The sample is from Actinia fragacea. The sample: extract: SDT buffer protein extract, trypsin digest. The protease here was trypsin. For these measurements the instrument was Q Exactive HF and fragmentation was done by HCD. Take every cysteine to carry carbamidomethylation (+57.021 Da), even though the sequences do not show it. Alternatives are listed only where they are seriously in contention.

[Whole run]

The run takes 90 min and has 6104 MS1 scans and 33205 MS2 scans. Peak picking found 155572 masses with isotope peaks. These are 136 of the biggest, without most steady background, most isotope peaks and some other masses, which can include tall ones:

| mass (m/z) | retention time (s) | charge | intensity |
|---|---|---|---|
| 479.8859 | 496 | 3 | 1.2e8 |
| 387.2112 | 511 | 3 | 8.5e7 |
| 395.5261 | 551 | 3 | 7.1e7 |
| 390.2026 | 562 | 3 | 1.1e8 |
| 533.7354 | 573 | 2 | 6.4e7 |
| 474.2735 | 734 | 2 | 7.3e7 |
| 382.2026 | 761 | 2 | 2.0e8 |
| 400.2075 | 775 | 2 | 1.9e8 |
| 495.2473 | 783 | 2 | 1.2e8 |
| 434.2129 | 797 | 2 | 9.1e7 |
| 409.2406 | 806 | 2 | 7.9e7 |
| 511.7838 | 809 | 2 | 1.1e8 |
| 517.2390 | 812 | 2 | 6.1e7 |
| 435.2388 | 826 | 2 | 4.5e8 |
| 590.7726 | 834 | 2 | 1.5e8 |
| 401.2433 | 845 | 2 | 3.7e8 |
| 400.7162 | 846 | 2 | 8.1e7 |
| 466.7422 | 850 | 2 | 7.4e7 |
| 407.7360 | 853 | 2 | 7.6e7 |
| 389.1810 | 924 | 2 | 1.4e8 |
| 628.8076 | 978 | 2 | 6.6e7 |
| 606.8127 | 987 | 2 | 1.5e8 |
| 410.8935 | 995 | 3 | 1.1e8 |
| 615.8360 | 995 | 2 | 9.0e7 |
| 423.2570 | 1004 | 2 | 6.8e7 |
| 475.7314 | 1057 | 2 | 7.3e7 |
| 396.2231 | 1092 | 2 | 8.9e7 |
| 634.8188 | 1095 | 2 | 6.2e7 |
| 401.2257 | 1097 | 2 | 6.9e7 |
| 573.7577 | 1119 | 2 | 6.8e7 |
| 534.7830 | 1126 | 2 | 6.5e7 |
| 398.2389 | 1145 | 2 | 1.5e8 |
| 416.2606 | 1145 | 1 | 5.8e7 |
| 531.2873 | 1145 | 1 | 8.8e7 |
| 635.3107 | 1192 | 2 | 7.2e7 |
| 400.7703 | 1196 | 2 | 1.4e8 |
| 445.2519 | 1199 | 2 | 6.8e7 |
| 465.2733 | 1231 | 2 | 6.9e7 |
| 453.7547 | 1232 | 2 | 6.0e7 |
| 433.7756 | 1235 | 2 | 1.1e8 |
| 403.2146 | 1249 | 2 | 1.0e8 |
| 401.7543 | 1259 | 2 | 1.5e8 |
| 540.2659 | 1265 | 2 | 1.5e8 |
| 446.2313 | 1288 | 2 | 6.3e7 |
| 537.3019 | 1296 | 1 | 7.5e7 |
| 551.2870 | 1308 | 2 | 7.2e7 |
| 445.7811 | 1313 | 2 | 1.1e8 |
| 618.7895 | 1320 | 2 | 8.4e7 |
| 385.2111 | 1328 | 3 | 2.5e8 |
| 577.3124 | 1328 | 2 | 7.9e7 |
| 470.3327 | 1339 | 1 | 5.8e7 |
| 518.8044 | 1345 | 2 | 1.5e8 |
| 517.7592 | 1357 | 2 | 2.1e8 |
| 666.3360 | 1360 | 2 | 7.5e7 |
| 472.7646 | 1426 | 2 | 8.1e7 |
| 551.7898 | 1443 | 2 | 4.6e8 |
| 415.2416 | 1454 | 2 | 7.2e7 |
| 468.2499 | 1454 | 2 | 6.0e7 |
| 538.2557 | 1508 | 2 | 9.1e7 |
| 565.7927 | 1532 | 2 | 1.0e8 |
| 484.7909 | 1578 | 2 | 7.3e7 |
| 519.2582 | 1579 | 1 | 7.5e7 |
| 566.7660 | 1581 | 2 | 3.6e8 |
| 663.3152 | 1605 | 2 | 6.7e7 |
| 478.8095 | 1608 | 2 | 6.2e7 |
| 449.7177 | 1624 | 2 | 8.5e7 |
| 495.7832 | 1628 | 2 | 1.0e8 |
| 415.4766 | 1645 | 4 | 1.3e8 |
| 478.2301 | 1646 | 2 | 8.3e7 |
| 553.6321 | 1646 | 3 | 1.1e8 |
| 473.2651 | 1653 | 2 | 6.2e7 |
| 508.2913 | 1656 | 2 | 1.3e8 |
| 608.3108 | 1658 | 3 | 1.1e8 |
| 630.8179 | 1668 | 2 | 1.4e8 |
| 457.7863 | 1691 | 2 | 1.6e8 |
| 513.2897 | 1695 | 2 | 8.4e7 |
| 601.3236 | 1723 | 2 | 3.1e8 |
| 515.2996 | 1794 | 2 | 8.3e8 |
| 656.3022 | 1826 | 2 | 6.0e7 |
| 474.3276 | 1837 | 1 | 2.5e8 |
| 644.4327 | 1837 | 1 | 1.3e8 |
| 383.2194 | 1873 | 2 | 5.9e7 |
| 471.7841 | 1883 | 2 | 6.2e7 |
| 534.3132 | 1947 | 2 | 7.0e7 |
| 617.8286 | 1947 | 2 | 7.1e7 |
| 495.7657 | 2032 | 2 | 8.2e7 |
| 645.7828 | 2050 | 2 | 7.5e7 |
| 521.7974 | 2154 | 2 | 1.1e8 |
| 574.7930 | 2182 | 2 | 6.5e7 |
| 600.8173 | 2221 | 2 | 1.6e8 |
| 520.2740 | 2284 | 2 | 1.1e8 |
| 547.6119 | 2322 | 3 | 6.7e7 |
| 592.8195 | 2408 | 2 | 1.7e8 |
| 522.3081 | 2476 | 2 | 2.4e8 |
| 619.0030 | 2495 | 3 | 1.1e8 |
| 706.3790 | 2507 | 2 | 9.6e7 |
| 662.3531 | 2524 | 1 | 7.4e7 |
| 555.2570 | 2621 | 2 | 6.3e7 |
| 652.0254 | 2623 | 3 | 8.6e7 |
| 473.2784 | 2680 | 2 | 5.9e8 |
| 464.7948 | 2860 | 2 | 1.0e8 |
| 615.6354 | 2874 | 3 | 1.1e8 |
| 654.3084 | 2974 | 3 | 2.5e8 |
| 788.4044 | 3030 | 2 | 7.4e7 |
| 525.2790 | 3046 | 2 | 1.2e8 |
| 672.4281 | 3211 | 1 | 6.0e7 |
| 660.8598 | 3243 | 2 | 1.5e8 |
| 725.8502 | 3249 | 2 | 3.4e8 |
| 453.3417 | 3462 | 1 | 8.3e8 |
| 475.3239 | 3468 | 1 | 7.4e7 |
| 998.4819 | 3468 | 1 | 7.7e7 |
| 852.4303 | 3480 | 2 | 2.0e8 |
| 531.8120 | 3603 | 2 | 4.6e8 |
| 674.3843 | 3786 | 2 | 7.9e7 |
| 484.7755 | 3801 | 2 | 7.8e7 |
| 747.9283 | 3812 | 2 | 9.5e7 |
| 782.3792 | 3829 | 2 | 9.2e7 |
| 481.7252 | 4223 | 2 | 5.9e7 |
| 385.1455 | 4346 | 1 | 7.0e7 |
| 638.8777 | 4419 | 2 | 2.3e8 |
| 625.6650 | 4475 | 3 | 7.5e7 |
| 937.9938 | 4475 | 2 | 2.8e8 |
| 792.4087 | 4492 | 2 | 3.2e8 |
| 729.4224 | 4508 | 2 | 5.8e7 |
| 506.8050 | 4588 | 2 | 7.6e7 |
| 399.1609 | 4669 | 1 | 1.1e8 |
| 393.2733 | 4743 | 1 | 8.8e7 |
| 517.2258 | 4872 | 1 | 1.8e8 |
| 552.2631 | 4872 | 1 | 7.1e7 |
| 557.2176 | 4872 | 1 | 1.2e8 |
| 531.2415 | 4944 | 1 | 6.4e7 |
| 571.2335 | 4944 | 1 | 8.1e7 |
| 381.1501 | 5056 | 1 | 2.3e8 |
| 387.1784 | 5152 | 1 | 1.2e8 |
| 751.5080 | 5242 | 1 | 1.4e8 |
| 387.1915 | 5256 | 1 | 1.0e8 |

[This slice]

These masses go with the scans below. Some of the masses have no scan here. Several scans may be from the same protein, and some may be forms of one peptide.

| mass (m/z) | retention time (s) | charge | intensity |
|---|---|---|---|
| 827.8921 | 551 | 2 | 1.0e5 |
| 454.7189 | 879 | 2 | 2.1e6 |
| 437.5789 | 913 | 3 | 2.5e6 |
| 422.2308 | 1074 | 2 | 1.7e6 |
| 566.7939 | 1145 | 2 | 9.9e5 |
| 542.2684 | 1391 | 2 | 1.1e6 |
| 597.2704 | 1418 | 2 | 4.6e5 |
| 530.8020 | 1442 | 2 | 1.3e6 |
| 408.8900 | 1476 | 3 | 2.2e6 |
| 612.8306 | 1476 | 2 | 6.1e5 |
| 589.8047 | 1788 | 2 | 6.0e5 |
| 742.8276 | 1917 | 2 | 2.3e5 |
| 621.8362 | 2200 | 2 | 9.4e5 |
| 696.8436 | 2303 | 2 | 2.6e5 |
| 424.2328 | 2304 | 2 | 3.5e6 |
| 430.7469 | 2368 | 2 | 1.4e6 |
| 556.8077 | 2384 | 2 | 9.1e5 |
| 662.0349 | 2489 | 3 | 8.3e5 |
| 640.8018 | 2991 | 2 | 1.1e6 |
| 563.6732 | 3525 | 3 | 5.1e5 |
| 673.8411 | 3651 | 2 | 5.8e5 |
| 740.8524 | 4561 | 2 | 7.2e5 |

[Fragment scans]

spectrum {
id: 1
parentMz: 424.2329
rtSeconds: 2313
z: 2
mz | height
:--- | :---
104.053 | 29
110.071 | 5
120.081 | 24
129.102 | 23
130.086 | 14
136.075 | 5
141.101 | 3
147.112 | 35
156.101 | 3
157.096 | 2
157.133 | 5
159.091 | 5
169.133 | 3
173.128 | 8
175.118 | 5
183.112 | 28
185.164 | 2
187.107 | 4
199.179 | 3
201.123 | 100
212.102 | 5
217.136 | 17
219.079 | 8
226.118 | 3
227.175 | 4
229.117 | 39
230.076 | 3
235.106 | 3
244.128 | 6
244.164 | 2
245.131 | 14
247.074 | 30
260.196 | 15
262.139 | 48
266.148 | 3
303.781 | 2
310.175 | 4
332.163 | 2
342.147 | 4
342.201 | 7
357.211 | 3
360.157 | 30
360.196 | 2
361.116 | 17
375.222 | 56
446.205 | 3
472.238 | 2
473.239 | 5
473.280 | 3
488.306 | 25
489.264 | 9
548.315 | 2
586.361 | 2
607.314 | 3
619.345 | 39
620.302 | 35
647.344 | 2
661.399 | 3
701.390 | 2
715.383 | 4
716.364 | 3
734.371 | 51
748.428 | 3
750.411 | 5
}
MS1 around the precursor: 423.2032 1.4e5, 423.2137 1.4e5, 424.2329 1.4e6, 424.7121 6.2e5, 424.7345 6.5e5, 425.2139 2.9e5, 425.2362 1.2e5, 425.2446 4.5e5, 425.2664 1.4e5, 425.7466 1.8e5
Fragment ions:
- a2, 201.123
- y3, 375.222
- y6, 734.371
- y2, 262.139
- y5, 619.345
- b2, 229.117
- y1, 147.112
- b3, 360.157
- int DM, 247.074
- M immonium, 104.053
- y4, 488.306
- y1-H2O, 129.102
- int ML-CO, 217.136
- y1-NH3, 130.086
- int ML, 245.131
- int DM-CO, 219.079
- int LLD, 342.201
- y2-H2O, 244.128
- b4, 473.239
- int LL, 227.175
- b3-H2O, 342.147
- y5++, 310.175
- y6-H2O, 716.364
- y3-H2O, 357.211
- int LL-CO, 199.179
- a3, 332.163
Best hit: LDMLLDK
Confidence in the match: 0.99

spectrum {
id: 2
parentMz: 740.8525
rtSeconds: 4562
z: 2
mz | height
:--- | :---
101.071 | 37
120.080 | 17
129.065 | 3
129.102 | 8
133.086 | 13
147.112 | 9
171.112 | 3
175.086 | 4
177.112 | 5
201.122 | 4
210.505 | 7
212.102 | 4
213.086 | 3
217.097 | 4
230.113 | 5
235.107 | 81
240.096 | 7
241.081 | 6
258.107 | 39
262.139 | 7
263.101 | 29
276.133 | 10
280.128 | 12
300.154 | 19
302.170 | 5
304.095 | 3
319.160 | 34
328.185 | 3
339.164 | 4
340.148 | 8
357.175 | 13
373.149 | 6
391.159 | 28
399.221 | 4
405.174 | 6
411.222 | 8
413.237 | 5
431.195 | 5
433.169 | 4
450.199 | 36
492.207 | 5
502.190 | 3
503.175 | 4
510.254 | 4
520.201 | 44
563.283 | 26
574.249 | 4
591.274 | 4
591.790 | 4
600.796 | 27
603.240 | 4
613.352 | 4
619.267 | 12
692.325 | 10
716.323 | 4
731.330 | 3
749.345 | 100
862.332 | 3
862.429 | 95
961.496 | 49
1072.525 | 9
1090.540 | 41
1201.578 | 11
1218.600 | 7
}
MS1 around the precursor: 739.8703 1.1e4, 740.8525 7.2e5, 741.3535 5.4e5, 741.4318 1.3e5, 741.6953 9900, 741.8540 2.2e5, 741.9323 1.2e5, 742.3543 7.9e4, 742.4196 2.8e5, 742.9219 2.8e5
Fragment ions:
- y7, 749.345
- y8, 862.429
- a2, 235.107
- y9, 961.496
- b4, 520.201
- y10, 1090.540
- int QE, 258.107
- Q immonium, 101.071
- y4, 450.199
- y3, 319.160
- b2, 263.101
- b3, 391.159
- y11-H2O++, 600.796
- y5, 563.283
- int LGE, 300.154
- F immonium, 120.080
- int QEV, 357.175
- b5, 619.267
- y11-NH3, 1201.578
- y6, 692.325
- int FQ, 276.133
- y1, 147.112
- y10-H2O, 1072.525
- y1-H2O, 129.102
- y2, 262.139
- y11, 1218.600
- int QE-H2O, 240.096
- b3-H2O, 373.149
- int FQE, 405.174
- int LGEL, 413.237
- int QE-CO, 230.113
- int GELM, 431.195
- a4, 492.207
- int EVLG, 399.221
- a5, 591.274
- y4-NH3, 433.169
- b4-NH3, 503.175
- int QEV-H2O, 339.164
- int MGD, 304.095
- int LG, 171.112
- y7-H2O, 731.330
- b4-H2O, 502.190
Best hit: DFQEVLGELMGDK
Confidence in the match: 0.99

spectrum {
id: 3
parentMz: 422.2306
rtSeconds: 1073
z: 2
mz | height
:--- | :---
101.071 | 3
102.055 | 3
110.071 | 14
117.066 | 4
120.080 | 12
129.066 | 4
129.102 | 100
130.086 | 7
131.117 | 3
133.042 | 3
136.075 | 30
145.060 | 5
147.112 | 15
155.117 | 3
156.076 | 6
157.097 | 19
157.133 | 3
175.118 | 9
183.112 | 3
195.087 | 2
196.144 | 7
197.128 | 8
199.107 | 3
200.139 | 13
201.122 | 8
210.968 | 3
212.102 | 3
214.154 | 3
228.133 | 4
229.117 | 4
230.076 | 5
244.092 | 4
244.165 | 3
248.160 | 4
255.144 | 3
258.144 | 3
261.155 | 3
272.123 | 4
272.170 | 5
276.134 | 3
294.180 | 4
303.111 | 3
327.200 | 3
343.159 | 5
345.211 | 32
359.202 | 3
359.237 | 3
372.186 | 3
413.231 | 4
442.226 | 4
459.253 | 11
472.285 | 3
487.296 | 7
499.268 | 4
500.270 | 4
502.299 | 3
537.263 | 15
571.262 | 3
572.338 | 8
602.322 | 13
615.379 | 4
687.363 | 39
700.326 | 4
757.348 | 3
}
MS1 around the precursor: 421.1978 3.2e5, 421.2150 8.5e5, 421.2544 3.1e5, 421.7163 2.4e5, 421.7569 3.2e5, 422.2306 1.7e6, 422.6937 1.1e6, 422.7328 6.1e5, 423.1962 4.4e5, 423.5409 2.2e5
Fragment ions:
- a2, 129.102
- y6, 687.363
- y3, 345.211
- b2, 157.097
- y1, 147.112
- int IN-CO, 200.139
- y4, 459.253
- int DI-CO, 201.122
- y5, 572.338
- y1-NH3, 130.086
- int DIN, 343.159
- b3, 272.123
- int DI, 229.117
- int IN, 228.133
- y2, 248.160
- y4-NH3, 442.226
- y3-H2O, 327.200
- int NP, 212.102
- int PT, 199.107
Best hit: GVDINPTK
Confidence in the match: 0.99

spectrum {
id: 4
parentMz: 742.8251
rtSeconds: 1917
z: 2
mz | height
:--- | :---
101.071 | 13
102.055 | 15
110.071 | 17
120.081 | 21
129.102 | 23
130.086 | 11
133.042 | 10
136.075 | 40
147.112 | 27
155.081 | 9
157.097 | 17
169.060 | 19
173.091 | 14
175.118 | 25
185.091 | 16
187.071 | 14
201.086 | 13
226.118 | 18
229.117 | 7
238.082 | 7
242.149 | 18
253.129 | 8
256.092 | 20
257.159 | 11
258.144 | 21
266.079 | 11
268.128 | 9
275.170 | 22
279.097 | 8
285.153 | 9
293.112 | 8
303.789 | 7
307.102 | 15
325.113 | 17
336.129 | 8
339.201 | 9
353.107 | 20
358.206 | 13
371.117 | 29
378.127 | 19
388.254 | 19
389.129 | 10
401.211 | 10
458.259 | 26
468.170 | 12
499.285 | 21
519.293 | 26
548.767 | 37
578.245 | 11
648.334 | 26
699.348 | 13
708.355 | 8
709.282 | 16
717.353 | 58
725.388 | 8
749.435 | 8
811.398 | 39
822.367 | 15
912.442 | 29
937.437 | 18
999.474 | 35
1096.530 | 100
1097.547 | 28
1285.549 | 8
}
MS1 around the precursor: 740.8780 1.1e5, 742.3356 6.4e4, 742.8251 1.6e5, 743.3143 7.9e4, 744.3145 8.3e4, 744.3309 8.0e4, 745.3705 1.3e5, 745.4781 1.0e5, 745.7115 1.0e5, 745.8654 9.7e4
Fragment ions:
- y9, 1096.530
- Y immonium, 136.075
- y6, 811.398
- y9++, 548.767
- y8, 999.474
- b4-H2O, 371.117
- y7, 912.442
- y1, 147.112
- y5, 648.334
- y4, 519.293
- y1-H2O, 129.102
- y2, 275.170
- y2-NH3, 258.144
- b3-H2O, 256.092
- b2-H2O, 169.060
- y3, 388.254
- int IQ, 242.149
- int PS-CO, 157.097
- int PSTYEM, 709.282
- int PS, 185.091
- a1, 102.055
- b2, 187.071
- Q immonium, 101.071
- b5-H2O, 468.170
- y1-NH3, 130.086
- y2-H2O, 257.159
- int PSTYE, 578.245
- b4, 389.129
- int YE, 293.112
Best hit: EGSDPSTYEMIQK
Confidence in the match: 0.90

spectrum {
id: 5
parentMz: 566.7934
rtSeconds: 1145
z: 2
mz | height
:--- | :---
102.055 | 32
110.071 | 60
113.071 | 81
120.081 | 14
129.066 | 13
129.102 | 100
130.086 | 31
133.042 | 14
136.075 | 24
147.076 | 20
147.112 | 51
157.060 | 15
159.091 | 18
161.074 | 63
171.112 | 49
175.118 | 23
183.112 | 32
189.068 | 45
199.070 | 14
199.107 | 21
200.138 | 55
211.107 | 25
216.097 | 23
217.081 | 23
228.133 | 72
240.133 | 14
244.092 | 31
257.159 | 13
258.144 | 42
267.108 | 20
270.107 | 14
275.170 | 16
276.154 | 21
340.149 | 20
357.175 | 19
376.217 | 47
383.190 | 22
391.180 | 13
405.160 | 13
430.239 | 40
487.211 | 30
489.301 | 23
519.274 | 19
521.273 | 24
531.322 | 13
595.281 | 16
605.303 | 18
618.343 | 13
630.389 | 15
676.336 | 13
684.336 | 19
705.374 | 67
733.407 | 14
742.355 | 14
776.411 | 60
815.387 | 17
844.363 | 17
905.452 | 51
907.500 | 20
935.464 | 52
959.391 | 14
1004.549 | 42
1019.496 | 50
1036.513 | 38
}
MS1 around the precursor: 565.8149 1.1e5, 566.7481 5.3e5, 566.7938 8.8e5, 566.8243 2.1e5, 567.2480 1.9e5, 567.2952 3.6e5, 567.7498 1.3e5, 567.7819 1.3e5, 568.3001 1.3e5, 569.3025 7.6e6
Fragment ions:
- y1-H2O, 129.102
- b2, 228.133
- y6, 705.374
- y7, 776.411
- a2, 200.138
- y1, 147.112
- y8, 905.452
- y9, 1019.496
- y3, 376.217
- y2-NH3, 258.144
- E immonium, 102.055
- y1-NH3, 130.086
- b2-NH3, 211.107
- y4, 489.301
- b3-NH3, 340.149
- b3, 357.175
- y2, 275.170
- y5, 618.343
- y2-H2O, 257.159
Best hit: INEASELTQK
Confidence in the match: 0.99

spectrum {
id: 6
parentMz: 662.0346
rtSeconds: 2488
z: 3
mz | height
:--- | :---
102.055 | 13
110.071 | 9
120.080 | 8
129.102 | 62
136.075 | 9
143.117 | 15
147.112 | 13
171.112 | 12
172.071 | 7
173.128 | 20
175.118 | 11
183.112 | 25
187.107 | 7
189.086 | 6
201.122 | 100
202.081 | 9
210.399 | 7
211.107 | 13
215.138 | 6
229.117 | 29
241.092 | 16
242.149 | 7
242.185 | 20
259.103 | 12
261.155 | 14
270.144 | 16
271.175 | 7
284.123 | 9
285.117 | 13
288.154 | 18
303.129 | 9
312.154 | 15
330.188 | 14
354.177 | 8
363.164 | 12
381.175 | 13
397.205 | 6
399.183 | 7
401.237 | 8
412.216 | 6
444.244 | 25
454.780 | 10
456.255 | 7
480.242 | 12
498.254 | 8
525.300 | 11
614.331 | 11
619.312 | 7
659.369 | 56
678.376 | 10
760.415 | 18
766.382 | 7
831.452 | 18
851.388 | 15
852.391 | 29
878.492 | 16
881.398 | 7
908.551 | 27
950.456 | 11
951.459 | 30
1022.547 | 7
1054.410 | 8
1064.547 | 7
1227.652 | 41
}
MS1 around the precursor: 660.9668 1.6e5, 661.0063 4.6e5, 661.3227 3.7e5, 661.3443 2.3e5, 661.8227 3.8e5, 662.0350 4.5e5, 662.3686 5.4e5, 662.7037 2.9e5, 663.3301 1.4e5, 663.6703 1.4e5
Fragment ions:
- a2, 201.122
- y1-H2O, 129.102
- y6, 659.369
- y12, 1227.652
- b2, 229.117
- int LK, 242.185
- y7, 760.415
- int VTS, 288.154
- y8, 831.452
- int ATP, 270.144
- y17++, 878.492
- b3-H2O, 312.154
- y6++, 330.188
- y2, 261.155
- y1, 147.112
- a1, 102.055
- b2-H2O, 211.107
- y12++, 614.331
- y13++, 678.376
- int PGE, 284.123
- int TSVL, 401.237
- b5-H2O, 498.254
- b4-H2O, 399.183
- int SV, 187.107
- b10-H2O, 1022.547
- int PGEI, 397.205
- int TI, 215.138
- int KPGE, 412.216
- int TS, 189.086
Best hit: EVTSVLKPGEIATPSTINK
Confidence in the match: 0.99

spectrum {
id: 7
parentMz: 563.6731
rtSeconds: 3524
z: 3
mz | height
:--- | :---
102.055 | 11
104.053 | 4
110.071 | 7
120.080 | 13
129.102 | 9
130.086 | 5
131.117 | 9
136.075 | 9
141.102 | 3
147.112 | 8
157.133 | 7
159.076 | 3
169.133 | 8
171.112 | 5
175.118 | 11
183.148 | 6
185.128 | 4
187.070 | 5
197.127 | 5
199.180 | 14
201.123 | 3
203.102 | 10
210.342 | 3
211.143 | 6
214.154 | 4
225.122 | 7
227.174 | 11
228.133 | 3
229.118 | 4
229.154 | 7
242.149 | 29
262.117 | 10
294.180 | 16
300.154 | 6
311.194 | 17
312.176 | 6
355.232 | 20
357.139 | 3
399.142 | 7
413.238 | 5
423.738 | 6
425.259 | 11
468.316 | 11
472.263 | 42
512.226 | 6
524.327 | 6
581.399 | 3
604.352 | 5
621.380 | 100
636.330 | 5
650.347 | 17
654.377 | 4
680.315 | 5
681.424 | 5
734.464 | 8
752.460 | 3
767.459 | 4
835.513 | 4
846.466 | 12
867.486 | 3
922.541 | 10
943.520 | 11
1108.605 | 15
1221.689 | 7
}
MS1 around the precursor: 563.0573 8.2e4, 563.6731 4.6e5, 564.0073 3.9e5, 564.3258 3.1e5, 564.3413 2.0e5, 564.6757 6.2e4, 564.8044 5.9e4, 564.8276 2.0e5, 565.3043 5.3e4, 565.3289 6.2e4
Fragment ions:
- y5, 621.380
- b2, 242.149
- b3, 355.232
- y5++, 311.194
- y10, 1108.605
- int LI-CO, 199.180
- y1, 175.118
- int LI, 227.174
- y3, 425.259
- b4, 468.316
- E immonium, 102.055
- y8, 922.541
- int PV-CO, 169.133
- y6, 734.464
- H immonium, 110.071
- y11, 1221.689
- b2-NH3, 225.122
- y2, 312.176
- y4, 524.327
- int IP, 211.143
- int IP-CO, 183.148
- int IGE, 300.154
- y5-NH3, 604.352
- int GE, 187.070
- int PV, 197.127
- int IG, 171.112
- int IIGE, 413.238
- y7, 835.513
- b7, 767.459
- a2, 214.154
- b5, 581.399
- int GE-CO, 159.076
Best hit: IQLIIGESTIPVIHR
Confidence in the match: 0.99

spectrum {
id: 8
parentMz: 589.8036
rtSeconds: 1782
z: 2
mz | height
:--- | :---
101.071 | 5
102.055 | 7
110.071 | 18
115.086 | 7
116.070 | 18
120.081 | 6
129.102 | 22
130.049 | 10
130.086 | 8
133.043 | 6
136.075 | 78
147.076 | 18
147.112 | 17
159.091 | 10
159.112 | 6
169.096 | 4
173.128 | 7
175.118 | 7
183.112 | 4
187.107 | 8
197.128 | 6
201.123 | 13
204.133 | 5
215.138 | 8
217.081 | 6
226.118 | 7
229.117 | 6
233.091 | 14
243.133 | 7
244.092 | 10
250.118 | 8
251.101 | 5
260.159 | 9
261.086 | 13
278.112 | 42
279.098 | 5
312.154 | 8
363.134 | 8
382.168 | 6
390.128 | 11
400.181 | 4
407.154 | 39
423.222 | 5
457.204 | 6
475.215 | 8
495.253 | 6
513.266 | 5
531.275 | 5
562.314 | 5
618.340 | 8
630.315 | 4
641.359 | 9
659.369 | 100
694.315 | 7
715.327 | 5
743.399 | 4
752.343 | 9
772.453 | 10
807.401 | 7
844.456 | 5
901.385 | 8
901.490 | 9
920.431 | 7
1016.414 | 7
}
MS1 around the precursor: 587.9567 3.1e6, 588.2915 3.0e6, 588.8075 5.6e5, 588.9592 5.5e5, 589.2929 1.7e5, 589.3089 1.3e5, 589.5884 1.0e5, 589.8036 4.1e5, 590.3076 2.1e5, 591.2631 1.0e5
Fragment ions:
- y7, 659.369
- Y immonium, 136.075
- b2, 278.112
- b3, 407.154
- y1-H2O, 129.102
- y1, 147.112
- b2-NH3, 261.086
- b3-NH3, 390.128
- y8, 772.453
- int NE, 244.092
- y7-H2O, 641.359
- y9, 901.490
- y1-NH3, 130.086
- int TL, 215.138
- a2, 250.118
- int EI, 243.133
- E immonium, 102.055
- int TL-H2O, 197.128
- int PGSGTL, 513.266
- y6, 562.314
- int PGSGT, 400.181
Best hit: YNEIPGSGTLK
Confidence in the match: 0.99

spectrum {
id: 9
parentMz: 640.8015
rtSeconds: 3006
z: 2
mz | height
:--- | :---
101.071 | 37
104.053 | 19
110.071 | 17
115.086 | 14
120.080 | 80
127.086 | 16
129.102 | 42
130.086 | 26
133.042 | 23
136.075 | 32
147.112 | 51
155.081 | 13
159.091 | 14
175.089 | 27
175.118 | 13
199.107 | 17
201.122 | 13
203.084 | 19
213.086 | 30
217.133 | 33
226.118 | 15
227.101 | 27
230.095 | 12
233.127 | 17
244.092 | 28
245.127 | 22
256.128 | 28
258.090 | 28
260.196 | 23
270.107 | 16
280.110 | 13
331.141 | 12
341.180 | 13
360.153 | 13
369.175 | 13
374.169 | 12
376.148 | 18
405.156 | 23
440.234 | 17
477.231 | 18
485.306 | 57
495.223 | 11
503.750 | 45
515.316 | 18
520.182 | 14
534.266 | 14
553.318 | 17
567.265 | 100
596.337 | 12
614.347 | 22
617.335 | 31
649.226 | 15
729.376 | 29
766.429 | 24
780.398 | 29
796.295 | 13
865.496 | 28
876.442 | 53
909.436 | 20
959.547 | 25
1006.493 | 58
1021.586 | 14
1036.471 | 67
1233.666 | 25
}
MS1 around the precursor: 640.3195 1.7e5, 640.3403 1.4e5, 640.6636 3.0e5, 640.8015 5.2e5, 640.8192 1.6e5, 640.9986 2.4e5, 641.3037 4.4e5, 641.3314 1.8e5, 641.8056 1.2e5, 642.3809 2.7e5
Fragment ions:
- y9++, 567.265
- F immonium, 120.080
- y8, 1036.471
- y4, 485.306
- y7, 876.442
- y1, 147.112
- y1-H2O, 129.102
- Q immonium, 101.071
- a2, 217.133
- y6, 729.376
- y1-NH3, 130.086
- C(cam) immonium, 133.042
- b3, 405.156
- y2, 260.196
- b2, 245.127
- y5, 614.347
- int PCFDE, 649.226
- int PCFD, 520.182
- b6, 796.295
- y5-H2O, 596.337
Best hit: FPCFDEPQLK
Confidence in the match: 0.99

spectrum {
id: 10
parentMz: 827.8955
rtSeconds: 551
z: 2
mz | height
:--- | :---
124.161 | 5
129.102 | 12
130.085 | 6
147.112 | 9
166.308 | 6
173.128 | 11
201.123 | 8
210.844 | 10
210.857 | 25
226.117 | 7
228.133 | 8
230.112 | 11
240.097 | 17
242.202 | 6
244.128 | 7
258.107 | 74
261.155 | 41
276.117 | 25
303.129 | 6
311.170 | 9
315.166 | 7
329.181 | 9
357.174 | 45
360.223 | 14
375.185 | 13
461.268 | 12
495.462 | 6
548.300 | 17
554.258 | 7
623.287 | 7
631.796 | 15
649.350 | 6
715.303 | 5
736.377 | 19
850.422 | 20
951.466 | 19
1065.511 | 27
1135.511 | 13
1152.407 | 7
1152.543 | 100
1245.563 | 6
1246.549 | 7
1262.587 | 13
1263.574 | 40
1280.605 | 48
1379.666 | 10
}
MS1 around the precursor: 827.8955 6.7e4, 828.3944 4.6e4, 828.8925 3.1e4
Fragment ions:
- y11, 1152.543
- b3-H2O, 258.107
- y12, 1280.605
- b4-H2O, 357.174
- y2, 261.155
- y12-NH3, 1263.574
- y10, 1065.511
- b3, 276.117
- y8, 850.422
- y9, 951.466
- y7, 736.377
- y5, 548.300
- y12-H2O++, 631.796
- y3, 360.223
- b4, 375.185
- y11-NH3, 1135.511
- y12-H2O, 1262.587
- y1-H2O, 129.102
- y4, 461.268
- int TV-CO, 173.128
- y13, 1379.666
- y1, 147.112
- int TVQ, 329.181
- int TVQ-H2O, 311.170
- int VQ, 228.133
- int TV, 201.123
- y2-NH3, 244.128
- int VQS, 315.166
- y6, 649.350
- y1-NH3, 130.085
- int SNT, 303.129
Best hit: SSTVQSNTNSTSTVNK
Confidence in the match: 0.99

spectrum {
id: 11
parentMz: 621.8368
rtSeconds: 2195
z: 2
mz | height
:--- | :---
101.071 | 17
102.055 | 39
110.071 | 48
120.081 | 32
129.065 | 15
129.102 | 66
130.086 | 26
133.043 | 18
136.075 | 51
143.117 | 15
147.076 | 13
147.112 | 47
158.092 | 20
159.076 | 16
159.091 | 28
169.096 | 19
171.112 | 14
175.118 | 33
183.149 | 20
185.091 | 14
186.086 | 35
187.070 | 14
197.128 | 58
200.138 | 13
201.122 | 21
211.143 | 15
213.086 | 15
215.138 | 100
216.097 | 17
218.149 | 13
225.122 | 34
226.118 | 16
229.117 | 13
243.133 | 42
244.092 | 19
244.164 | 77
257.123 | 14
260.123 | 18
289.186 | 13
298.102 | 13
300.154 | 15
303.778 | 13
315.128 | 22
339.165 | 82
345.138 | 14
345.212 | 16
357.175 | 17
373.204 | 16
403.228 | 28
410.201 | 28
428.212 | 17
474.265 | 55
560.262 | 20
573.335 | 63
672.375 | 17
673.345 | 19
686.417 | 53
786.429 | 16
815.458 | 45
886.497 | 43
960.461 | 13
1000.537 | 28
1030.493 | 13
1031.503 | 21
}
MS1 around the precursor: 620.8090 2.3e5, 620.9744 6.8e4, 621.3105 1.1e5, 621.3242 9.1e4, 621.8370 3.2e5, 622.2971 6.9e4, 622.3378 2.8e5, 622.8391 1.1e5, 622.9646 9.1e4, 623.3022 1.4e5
Fragment ions:
- a2, 215.138
- b3-H2O, 339.165
- y1-H2O, 129.102
- y6, 573.335
- y5, 474.265
- y7, 686.417
- y1, 147.112
- y8, 815.458
- y9, 886.497
- b2, 243.133
- a1, 102.055
- int NA, 186.086
- b2-H2O, 225.122
- b4-H2O, 410.201
- y4, 403.228
- y10, 1000.537
- y1-NH3, 130.086
- int NAE, 315.128
- y2-NH3, 201.122
- int NA-CO, 158.092
- b4, 428.212
- b3, 357.175
- int VA-CO, 143.117
- int ANA, 257.123
- int VA, 171.112
- y2-H2O, 200.138
- y3, 289.186
- y2, 218.149
Best hit: ELNAEIVANAAK
Confidence in the match: 0.99

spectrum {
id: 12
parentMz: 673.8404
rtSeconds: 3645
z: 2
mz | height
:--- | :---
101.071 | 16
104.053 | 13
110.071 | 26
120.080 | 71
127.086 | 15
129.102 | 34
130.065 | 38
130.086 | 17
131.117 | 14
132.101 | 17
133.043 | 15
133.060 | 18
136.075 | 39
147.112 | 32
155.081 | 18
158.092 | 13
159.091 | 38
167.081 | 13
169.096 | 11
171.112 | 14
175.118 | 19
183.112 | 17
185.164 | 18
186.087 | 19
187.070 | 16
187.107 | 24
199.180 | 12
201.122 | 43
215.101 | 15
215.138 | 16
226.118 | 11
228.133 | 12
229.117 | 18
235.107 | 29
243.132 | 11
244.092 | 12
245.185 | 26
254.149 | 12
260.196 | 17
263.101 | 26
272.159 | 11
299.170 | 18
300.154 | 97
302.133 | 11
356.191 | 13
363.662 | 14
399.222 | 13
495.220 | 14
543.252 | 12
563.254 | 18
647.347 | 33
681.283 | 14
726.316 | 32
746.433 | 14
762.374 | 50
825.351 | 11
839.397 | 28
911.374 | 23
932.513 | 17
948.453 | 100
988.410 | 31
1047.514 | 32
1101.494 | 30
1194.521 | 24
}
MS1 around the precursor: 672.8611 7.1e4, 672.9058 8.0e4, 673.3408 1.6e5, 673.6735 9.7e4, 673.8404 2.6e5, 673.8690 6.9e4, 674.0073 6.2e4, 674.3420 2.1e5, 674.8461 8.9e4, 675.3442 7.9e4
Fragment ions:
- y8, 948.453
- b3, 300.154
- y7, 762.374
- W immonium, 159.091
- y1-H2O, 129.102
- y6, 647.347
- y1, 147.112
- y9, 1047.514
- y2, 260.196
- y1-NH3, 130.086
- b2, 187.070
- b4, 399.222
- a3, 272.159
Best hit: ADIVWDGSGWIK
Confidence in the match: 0.99

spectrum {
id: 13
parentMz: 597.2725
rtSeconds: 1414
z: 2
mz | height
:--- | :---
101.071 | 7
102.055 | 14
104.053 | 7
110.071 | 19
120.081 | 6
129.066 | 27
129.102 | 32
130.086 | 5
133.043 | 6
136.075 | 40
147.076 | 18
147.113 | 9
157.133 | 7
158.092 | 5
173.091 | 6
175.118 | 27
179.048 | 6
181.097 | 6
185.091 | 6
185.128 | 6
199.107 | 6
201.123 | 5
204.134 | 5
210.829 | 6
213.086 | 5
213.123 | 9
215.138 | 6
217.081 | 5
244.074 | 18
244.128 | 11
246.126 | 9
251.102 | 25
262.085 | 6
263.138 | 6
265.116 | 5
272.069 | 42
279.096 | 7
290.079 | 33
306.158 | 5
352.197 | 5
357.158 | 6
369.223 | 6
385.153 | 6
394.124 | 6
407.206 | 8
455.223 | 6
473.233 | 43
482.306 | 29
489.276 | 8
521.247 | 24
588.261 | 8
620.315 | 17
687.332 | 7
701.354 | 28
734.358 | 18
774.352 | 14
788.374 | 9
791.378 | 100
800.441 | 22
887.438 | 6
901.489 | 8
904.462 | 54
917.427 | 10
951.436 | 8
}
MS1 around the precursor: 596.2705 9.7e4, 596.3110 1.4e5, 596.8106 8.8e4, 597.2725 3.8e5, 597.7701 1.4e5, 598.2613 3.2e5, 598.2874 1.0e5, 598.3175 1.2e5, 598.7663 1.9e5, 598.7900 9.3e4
Fragment ions:
- y7, 791.378
- y8, 904.462
- b2-H2O, 272.069
- b2, 290.079
- y1, 175.118
- y4, 521.247
- y6, 734.358
- y5, 620.315
- y7-NH3, 774.352
- a1, 102.055
- parent-H2O++, 588.261
- y3, 407.206
- M immonium, 104.053
- b3-H2O, 385.153
- C(cam) immonium, 133.043
- y8-NH3, 887.438
- a2, 262.085
- y2, 306.158
- y1-NH3, 158.092
Best hit: ECIGNVNTMR
Confidence in the match: 0.99

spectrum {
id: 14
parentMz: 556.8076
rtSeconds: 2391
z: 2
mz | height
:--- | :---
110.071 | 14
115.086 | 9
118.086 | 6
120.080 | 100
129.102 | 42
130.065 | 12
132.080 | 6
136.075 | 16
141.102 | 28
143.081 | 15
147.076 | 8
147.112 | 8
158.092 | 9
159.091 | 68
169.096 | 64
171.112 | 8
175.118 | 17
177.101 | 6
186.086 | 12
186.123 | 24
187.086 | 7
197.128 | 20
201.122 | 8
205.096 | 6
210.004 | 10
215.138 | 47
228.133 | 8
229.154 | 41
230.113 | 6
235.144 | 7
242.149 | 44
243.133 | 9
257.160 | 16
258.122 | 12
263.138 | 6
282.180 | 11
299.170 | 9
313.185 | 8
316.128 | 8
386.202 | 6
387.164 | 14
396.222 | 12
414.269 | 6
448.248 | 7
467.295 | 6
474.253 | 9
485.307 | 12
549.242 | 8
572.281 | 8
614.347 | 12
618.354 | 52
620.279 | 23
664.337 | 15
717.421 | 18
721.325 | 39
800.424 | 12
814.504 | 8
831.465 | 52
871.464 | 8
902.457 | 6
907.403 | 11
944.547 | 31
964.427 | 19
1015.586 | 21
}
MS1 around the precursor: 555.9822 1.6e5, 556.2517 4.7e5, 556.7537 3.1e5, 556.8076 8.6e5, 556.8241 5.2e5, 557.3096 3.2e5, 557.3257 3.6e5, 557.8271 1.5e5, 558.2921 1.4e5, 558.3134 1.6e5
Fragment ions:
- W immonium, 159.091
- b3, 242.149
- y2, 229.154
- int AGK, 257.160
- b2, 143.081
- int AWE, 387.164
- y5, 485.307
- y7, 800.424
- y6, 614.347
- a2, 115.086
- b4, 313.185
- y8, 871.464
- y4, 414.269
- int EAGK, 386.202
Best hit: AAVAWEAGKPL
Confidence in the match: 0.99

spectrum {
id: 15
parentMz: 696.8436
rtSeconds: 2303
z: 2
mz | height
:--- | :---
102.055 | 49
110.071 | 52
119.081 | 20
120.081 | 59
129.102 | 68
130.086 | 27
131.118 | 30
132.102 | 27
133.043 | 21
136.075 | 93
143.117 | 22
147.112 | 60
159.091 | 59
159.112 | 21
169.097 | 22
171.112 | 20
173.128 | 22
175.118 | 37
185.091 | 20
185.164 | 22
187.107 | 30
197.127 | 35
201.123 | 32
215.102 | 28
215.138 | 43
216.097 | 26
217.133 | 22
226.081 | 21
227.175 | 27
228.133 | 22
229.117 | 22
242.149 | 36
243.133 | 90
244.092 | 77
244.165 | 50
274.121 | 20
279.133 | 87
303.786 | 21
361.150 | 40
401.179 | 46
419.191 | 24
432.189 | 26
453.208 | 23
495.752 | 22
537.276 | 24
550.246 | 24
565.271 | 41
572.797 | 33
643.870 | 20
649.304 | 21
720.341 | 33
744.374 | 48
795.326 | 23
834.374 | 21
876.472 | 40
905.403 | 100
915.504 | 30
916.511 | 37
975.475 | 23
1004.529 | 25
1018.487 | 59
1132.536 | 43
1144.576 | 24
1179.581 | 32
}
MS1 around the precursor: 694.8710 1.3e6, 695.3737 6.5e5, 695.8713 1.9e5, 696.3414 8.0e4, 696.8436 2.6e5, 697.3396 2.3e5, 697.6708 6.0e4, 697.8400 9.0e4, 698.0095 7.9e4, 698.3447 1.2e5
Fragment ions:
- b8, 905.403
- y2-H2O, 243.133
- b9, 1018.487
- H immonium, 110.071
- E immonium, 102.055
- b10, 1132.536
- b5, 565.271
- a2, 187.107
- b2, 215.102
- y1, 132.102
- a5, 537.276
- b8++, 453.208
Best hit: VDVNHPNEINEI
Confidence in the match: 0.99

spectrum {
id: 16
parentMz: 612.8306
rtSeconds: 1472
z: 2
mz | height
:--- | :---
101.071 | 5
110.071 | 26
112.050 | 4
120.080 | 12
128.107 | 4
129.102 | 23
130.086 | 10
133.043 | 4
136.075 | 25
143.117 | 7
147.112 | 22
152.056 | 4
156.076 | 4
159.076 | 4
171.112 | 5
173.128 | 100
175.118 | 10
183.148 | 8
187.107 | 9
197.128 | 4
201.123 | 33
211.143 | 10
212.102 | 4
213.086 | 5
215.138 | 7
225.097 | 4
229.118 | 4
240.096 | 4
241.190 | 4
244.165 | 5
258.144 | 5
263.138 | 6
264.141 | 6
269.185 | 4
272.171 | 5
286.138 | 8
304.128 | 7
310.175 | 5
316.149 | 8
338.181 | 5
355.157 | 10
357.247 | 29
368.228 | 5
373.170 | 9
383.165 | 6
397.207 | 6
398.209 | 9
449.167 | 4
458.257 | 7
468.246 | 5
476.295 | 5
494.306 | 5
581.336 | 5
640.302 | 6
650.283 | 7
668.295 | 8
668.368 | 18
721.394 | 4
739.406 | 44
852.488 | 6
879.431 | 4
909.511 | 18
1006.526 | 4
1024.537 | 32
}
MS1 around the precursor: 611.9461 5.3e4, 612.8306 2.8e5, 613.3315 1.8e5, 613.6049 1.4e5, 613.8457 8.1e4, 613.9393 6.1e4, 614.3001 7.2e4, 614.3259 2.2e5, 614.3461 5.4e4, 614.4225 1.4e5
Fragment ions:
- a2, 173.128
- y7, 739.406
- b2, 201.123
- y10, 1024.537
- y3, 357.247
- H immonium, 110.071
- y1-H2O, 129.102
- y1, 147.112
- y6, 668.368
- y9, 909.511
- int PI, 211.143
- y1-NH3, 130.086
- b4-H2O, 355.157
- b4, 373.170
- b3, 316.149
- int LDG, 286.138
- int PI-CO, 183.148
- int GL-CO, 143.117
- int ASSH, 383.165
- y8, 852.488
- y5, 581.336
- int GL, 171.112
- y4, 494.306
- b5-H2O, 468.246
- y4-H2O, 476.295
- int LD, 229.118
- y7-H2O, 721.394
- int AS, 159.076
- int SH, 225.097
- y10-H2O, 1006.526
Best hit: SLDGLASSHPIK
Confidence in the match: 0.99

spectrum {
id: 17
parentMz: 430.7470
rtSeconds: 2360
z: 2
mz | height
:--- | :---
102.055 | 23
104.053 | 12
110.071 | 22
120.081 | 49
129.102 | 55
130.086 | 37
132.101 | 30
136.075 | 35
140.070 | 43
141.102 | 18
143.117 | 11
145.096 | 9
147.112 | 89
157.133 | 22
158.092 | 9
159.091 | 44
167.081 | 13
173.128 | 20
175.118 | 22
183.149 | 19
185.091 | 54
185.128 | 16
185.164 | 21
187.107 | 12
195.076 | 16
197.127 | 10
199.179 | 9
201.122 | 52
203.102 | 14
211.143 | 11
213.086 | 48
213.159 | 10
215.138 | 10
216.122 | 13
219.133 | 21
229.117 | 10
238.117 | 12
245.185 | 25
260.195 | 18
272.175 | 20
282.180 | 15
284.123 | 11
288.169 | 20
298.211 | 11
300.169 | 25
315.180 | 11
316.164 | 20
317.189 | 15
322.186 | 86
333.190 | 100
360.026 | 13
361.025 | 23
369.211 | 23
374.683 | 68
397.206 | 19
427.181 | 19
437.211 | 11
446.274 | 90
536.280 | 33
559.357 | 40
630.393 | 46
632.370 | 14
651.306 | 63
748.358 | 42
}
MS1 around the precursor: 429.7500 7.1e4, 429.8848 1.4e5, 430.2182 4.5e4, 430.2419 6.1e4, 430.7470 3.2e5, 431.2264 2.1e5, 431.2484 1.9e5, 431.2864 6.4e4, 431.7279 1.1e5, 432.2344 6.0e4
Fragment ions:
- y2, 333.190
- y3, 446.274
- y1, 147.112
- y1-H2O, 129.102
- b2-H2O, 213.086
- y5, 630.393
- W immonium, 159.091
- y4, 559.357
- y1-NH3, 130.086
- a1, 102.055
- y2-NH3, 316.164
- b4-H2O, 397.206
- a2, 203.102
- b3-H2O, 284.123
- y2-H2O, 315.180
- int ALL, 298.211
Best hit: ETALLWK
Confidence in the match: 0.99

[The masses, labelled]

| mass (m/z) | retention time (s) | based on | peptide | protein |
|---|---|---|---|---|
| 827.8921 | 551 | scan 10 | SSTVQSNTNSTSTVNK | E3 ubiquitin-protein ligase UBR4-like isoform X1 (A0A6P8HBM5) |
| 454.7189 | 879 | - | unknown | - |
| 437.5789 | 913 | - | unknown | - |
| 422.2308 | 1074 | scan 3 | GVDINPTK | S-(hydroxymethyl)glutathione dehydrogenase (A0A6P8HDZ0) |
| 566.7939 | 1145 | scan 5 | INEASELTQK | Cilia- and flagella-associated protein 58-like (A0A6P8J4W9) |
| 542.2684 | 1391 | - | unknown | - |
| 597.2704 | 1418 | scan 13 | ECIGNVNTMR | S-(hydroxymethyl)glutathione dehydrogenase (A0A6P8HDZ0) |
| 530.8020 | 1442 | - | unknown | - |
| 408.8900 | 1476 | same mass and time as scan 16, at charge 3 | SLDGLASSHPIK | Aminopeptidase (A0A6P8I2F1) |
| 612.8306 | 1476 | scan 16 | SLDGLASSHPIK | Aminopeptidase (A0A6P8I2F1) |
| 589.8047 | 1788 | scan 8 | YNEIPGSGTLK | Cholesterol side-chain cleavage enzyme, mitochondrial (A0A6P8I8V3) |
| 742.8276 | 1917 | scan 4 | EGSDPSTYEMIQK | Cilia- and flagella-associated protein 58-like (A0A6P8J4W9) |
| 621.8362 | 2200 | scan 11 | ELNAEIVANAAK | Cilia- and flagella-associated protein 58-like (A0A6P8J4W9) |
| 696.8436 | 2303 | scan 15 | VDVNHPNEINEI | Aminopeptidase (A0A6P8I2F1) |
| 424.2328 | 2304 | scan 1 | LDMLLDK | E3 ubiquitin-protein ligase UBR4-like isoform X1 (A0A6P8HBM5) |
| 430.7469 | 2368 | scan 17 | ETALLWK | Aminopeptidase (A0A6P8I2F1) |
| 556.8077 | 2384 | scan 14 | AAVAWEAGKPL | S-(hydroxymethyl)glutathione dehydrogenase (A0A6P8HDZ0) |
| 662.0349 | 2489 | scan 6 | EVTSVLKPGEIATPSTINK | Cholesterol side-chain cleavage enzyme, mitochondrial (A0A6P8I8V3) |
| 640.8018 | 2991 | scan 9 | FPCFDEPQLK | Aminopeptidase (A0A6P8I2F1) |
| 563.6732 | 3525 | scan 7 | IQLIIGESTIPVIHR | E3 ubiquitin-protein ligase UBR4-like isoform X1 (A0A6P8HBM5) |
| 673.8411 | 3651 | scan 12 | ADIVWDGSGWIK | Aminopeptidase (A0A6P8I2F1) |
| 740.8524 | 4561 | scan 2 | DFQEVLGELMGDK | Cilia- and flagella-associated protein 58-like (A0A6P8J4W9) |

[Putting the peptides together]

- Scans 1, 7 and 10: 3 peptides of E3 ubiquitin-protein ligase UBR4-like isoform X1 (LOC116290180, A0A6P8HBM5, Actinia tenebrosa). These scans cover residues 1173-1188, 1988-1994 and 2135-2149 of its 2584 residues.
- Scans 2, 4, 5 and 11: 4 peptides of Cilia- and flagella-associated protein 58-like (LOC116308428, A0A6P8J4W9, Actinia tenebrosa). These scans cover residues 25-37, 69-80, 449-458 and 720-732 of its 879 residues.
- Scans 3, 13 and 14: 3 peptides of S-(hydroxymethyl)glutathione dehydrogenase (LOC116288230, A0A6P8HDZ0, Actinia tenebrosa). These scans cover residues 13-23, 224-231 and 270-279 of its 377 residues.
- Scans 6 and 8: 2 peptides of Cholesterol side-chain cleavage enzyme, mitochondrial (LOC116299173, A0A6P8I8V3, Actinia tenebrosa). These scans cover residues 49-59 and 356-374 of its 516 residues.
- Scans 9, 12, 15, 16 and 17: 5 peptides of Aminopeptidase (LOC116295370, A0A6P8I2F1, Actinia tenebrosa). These scans cover residues 238-247, 375-381, 435-458 and 594-605 of its 912 residues.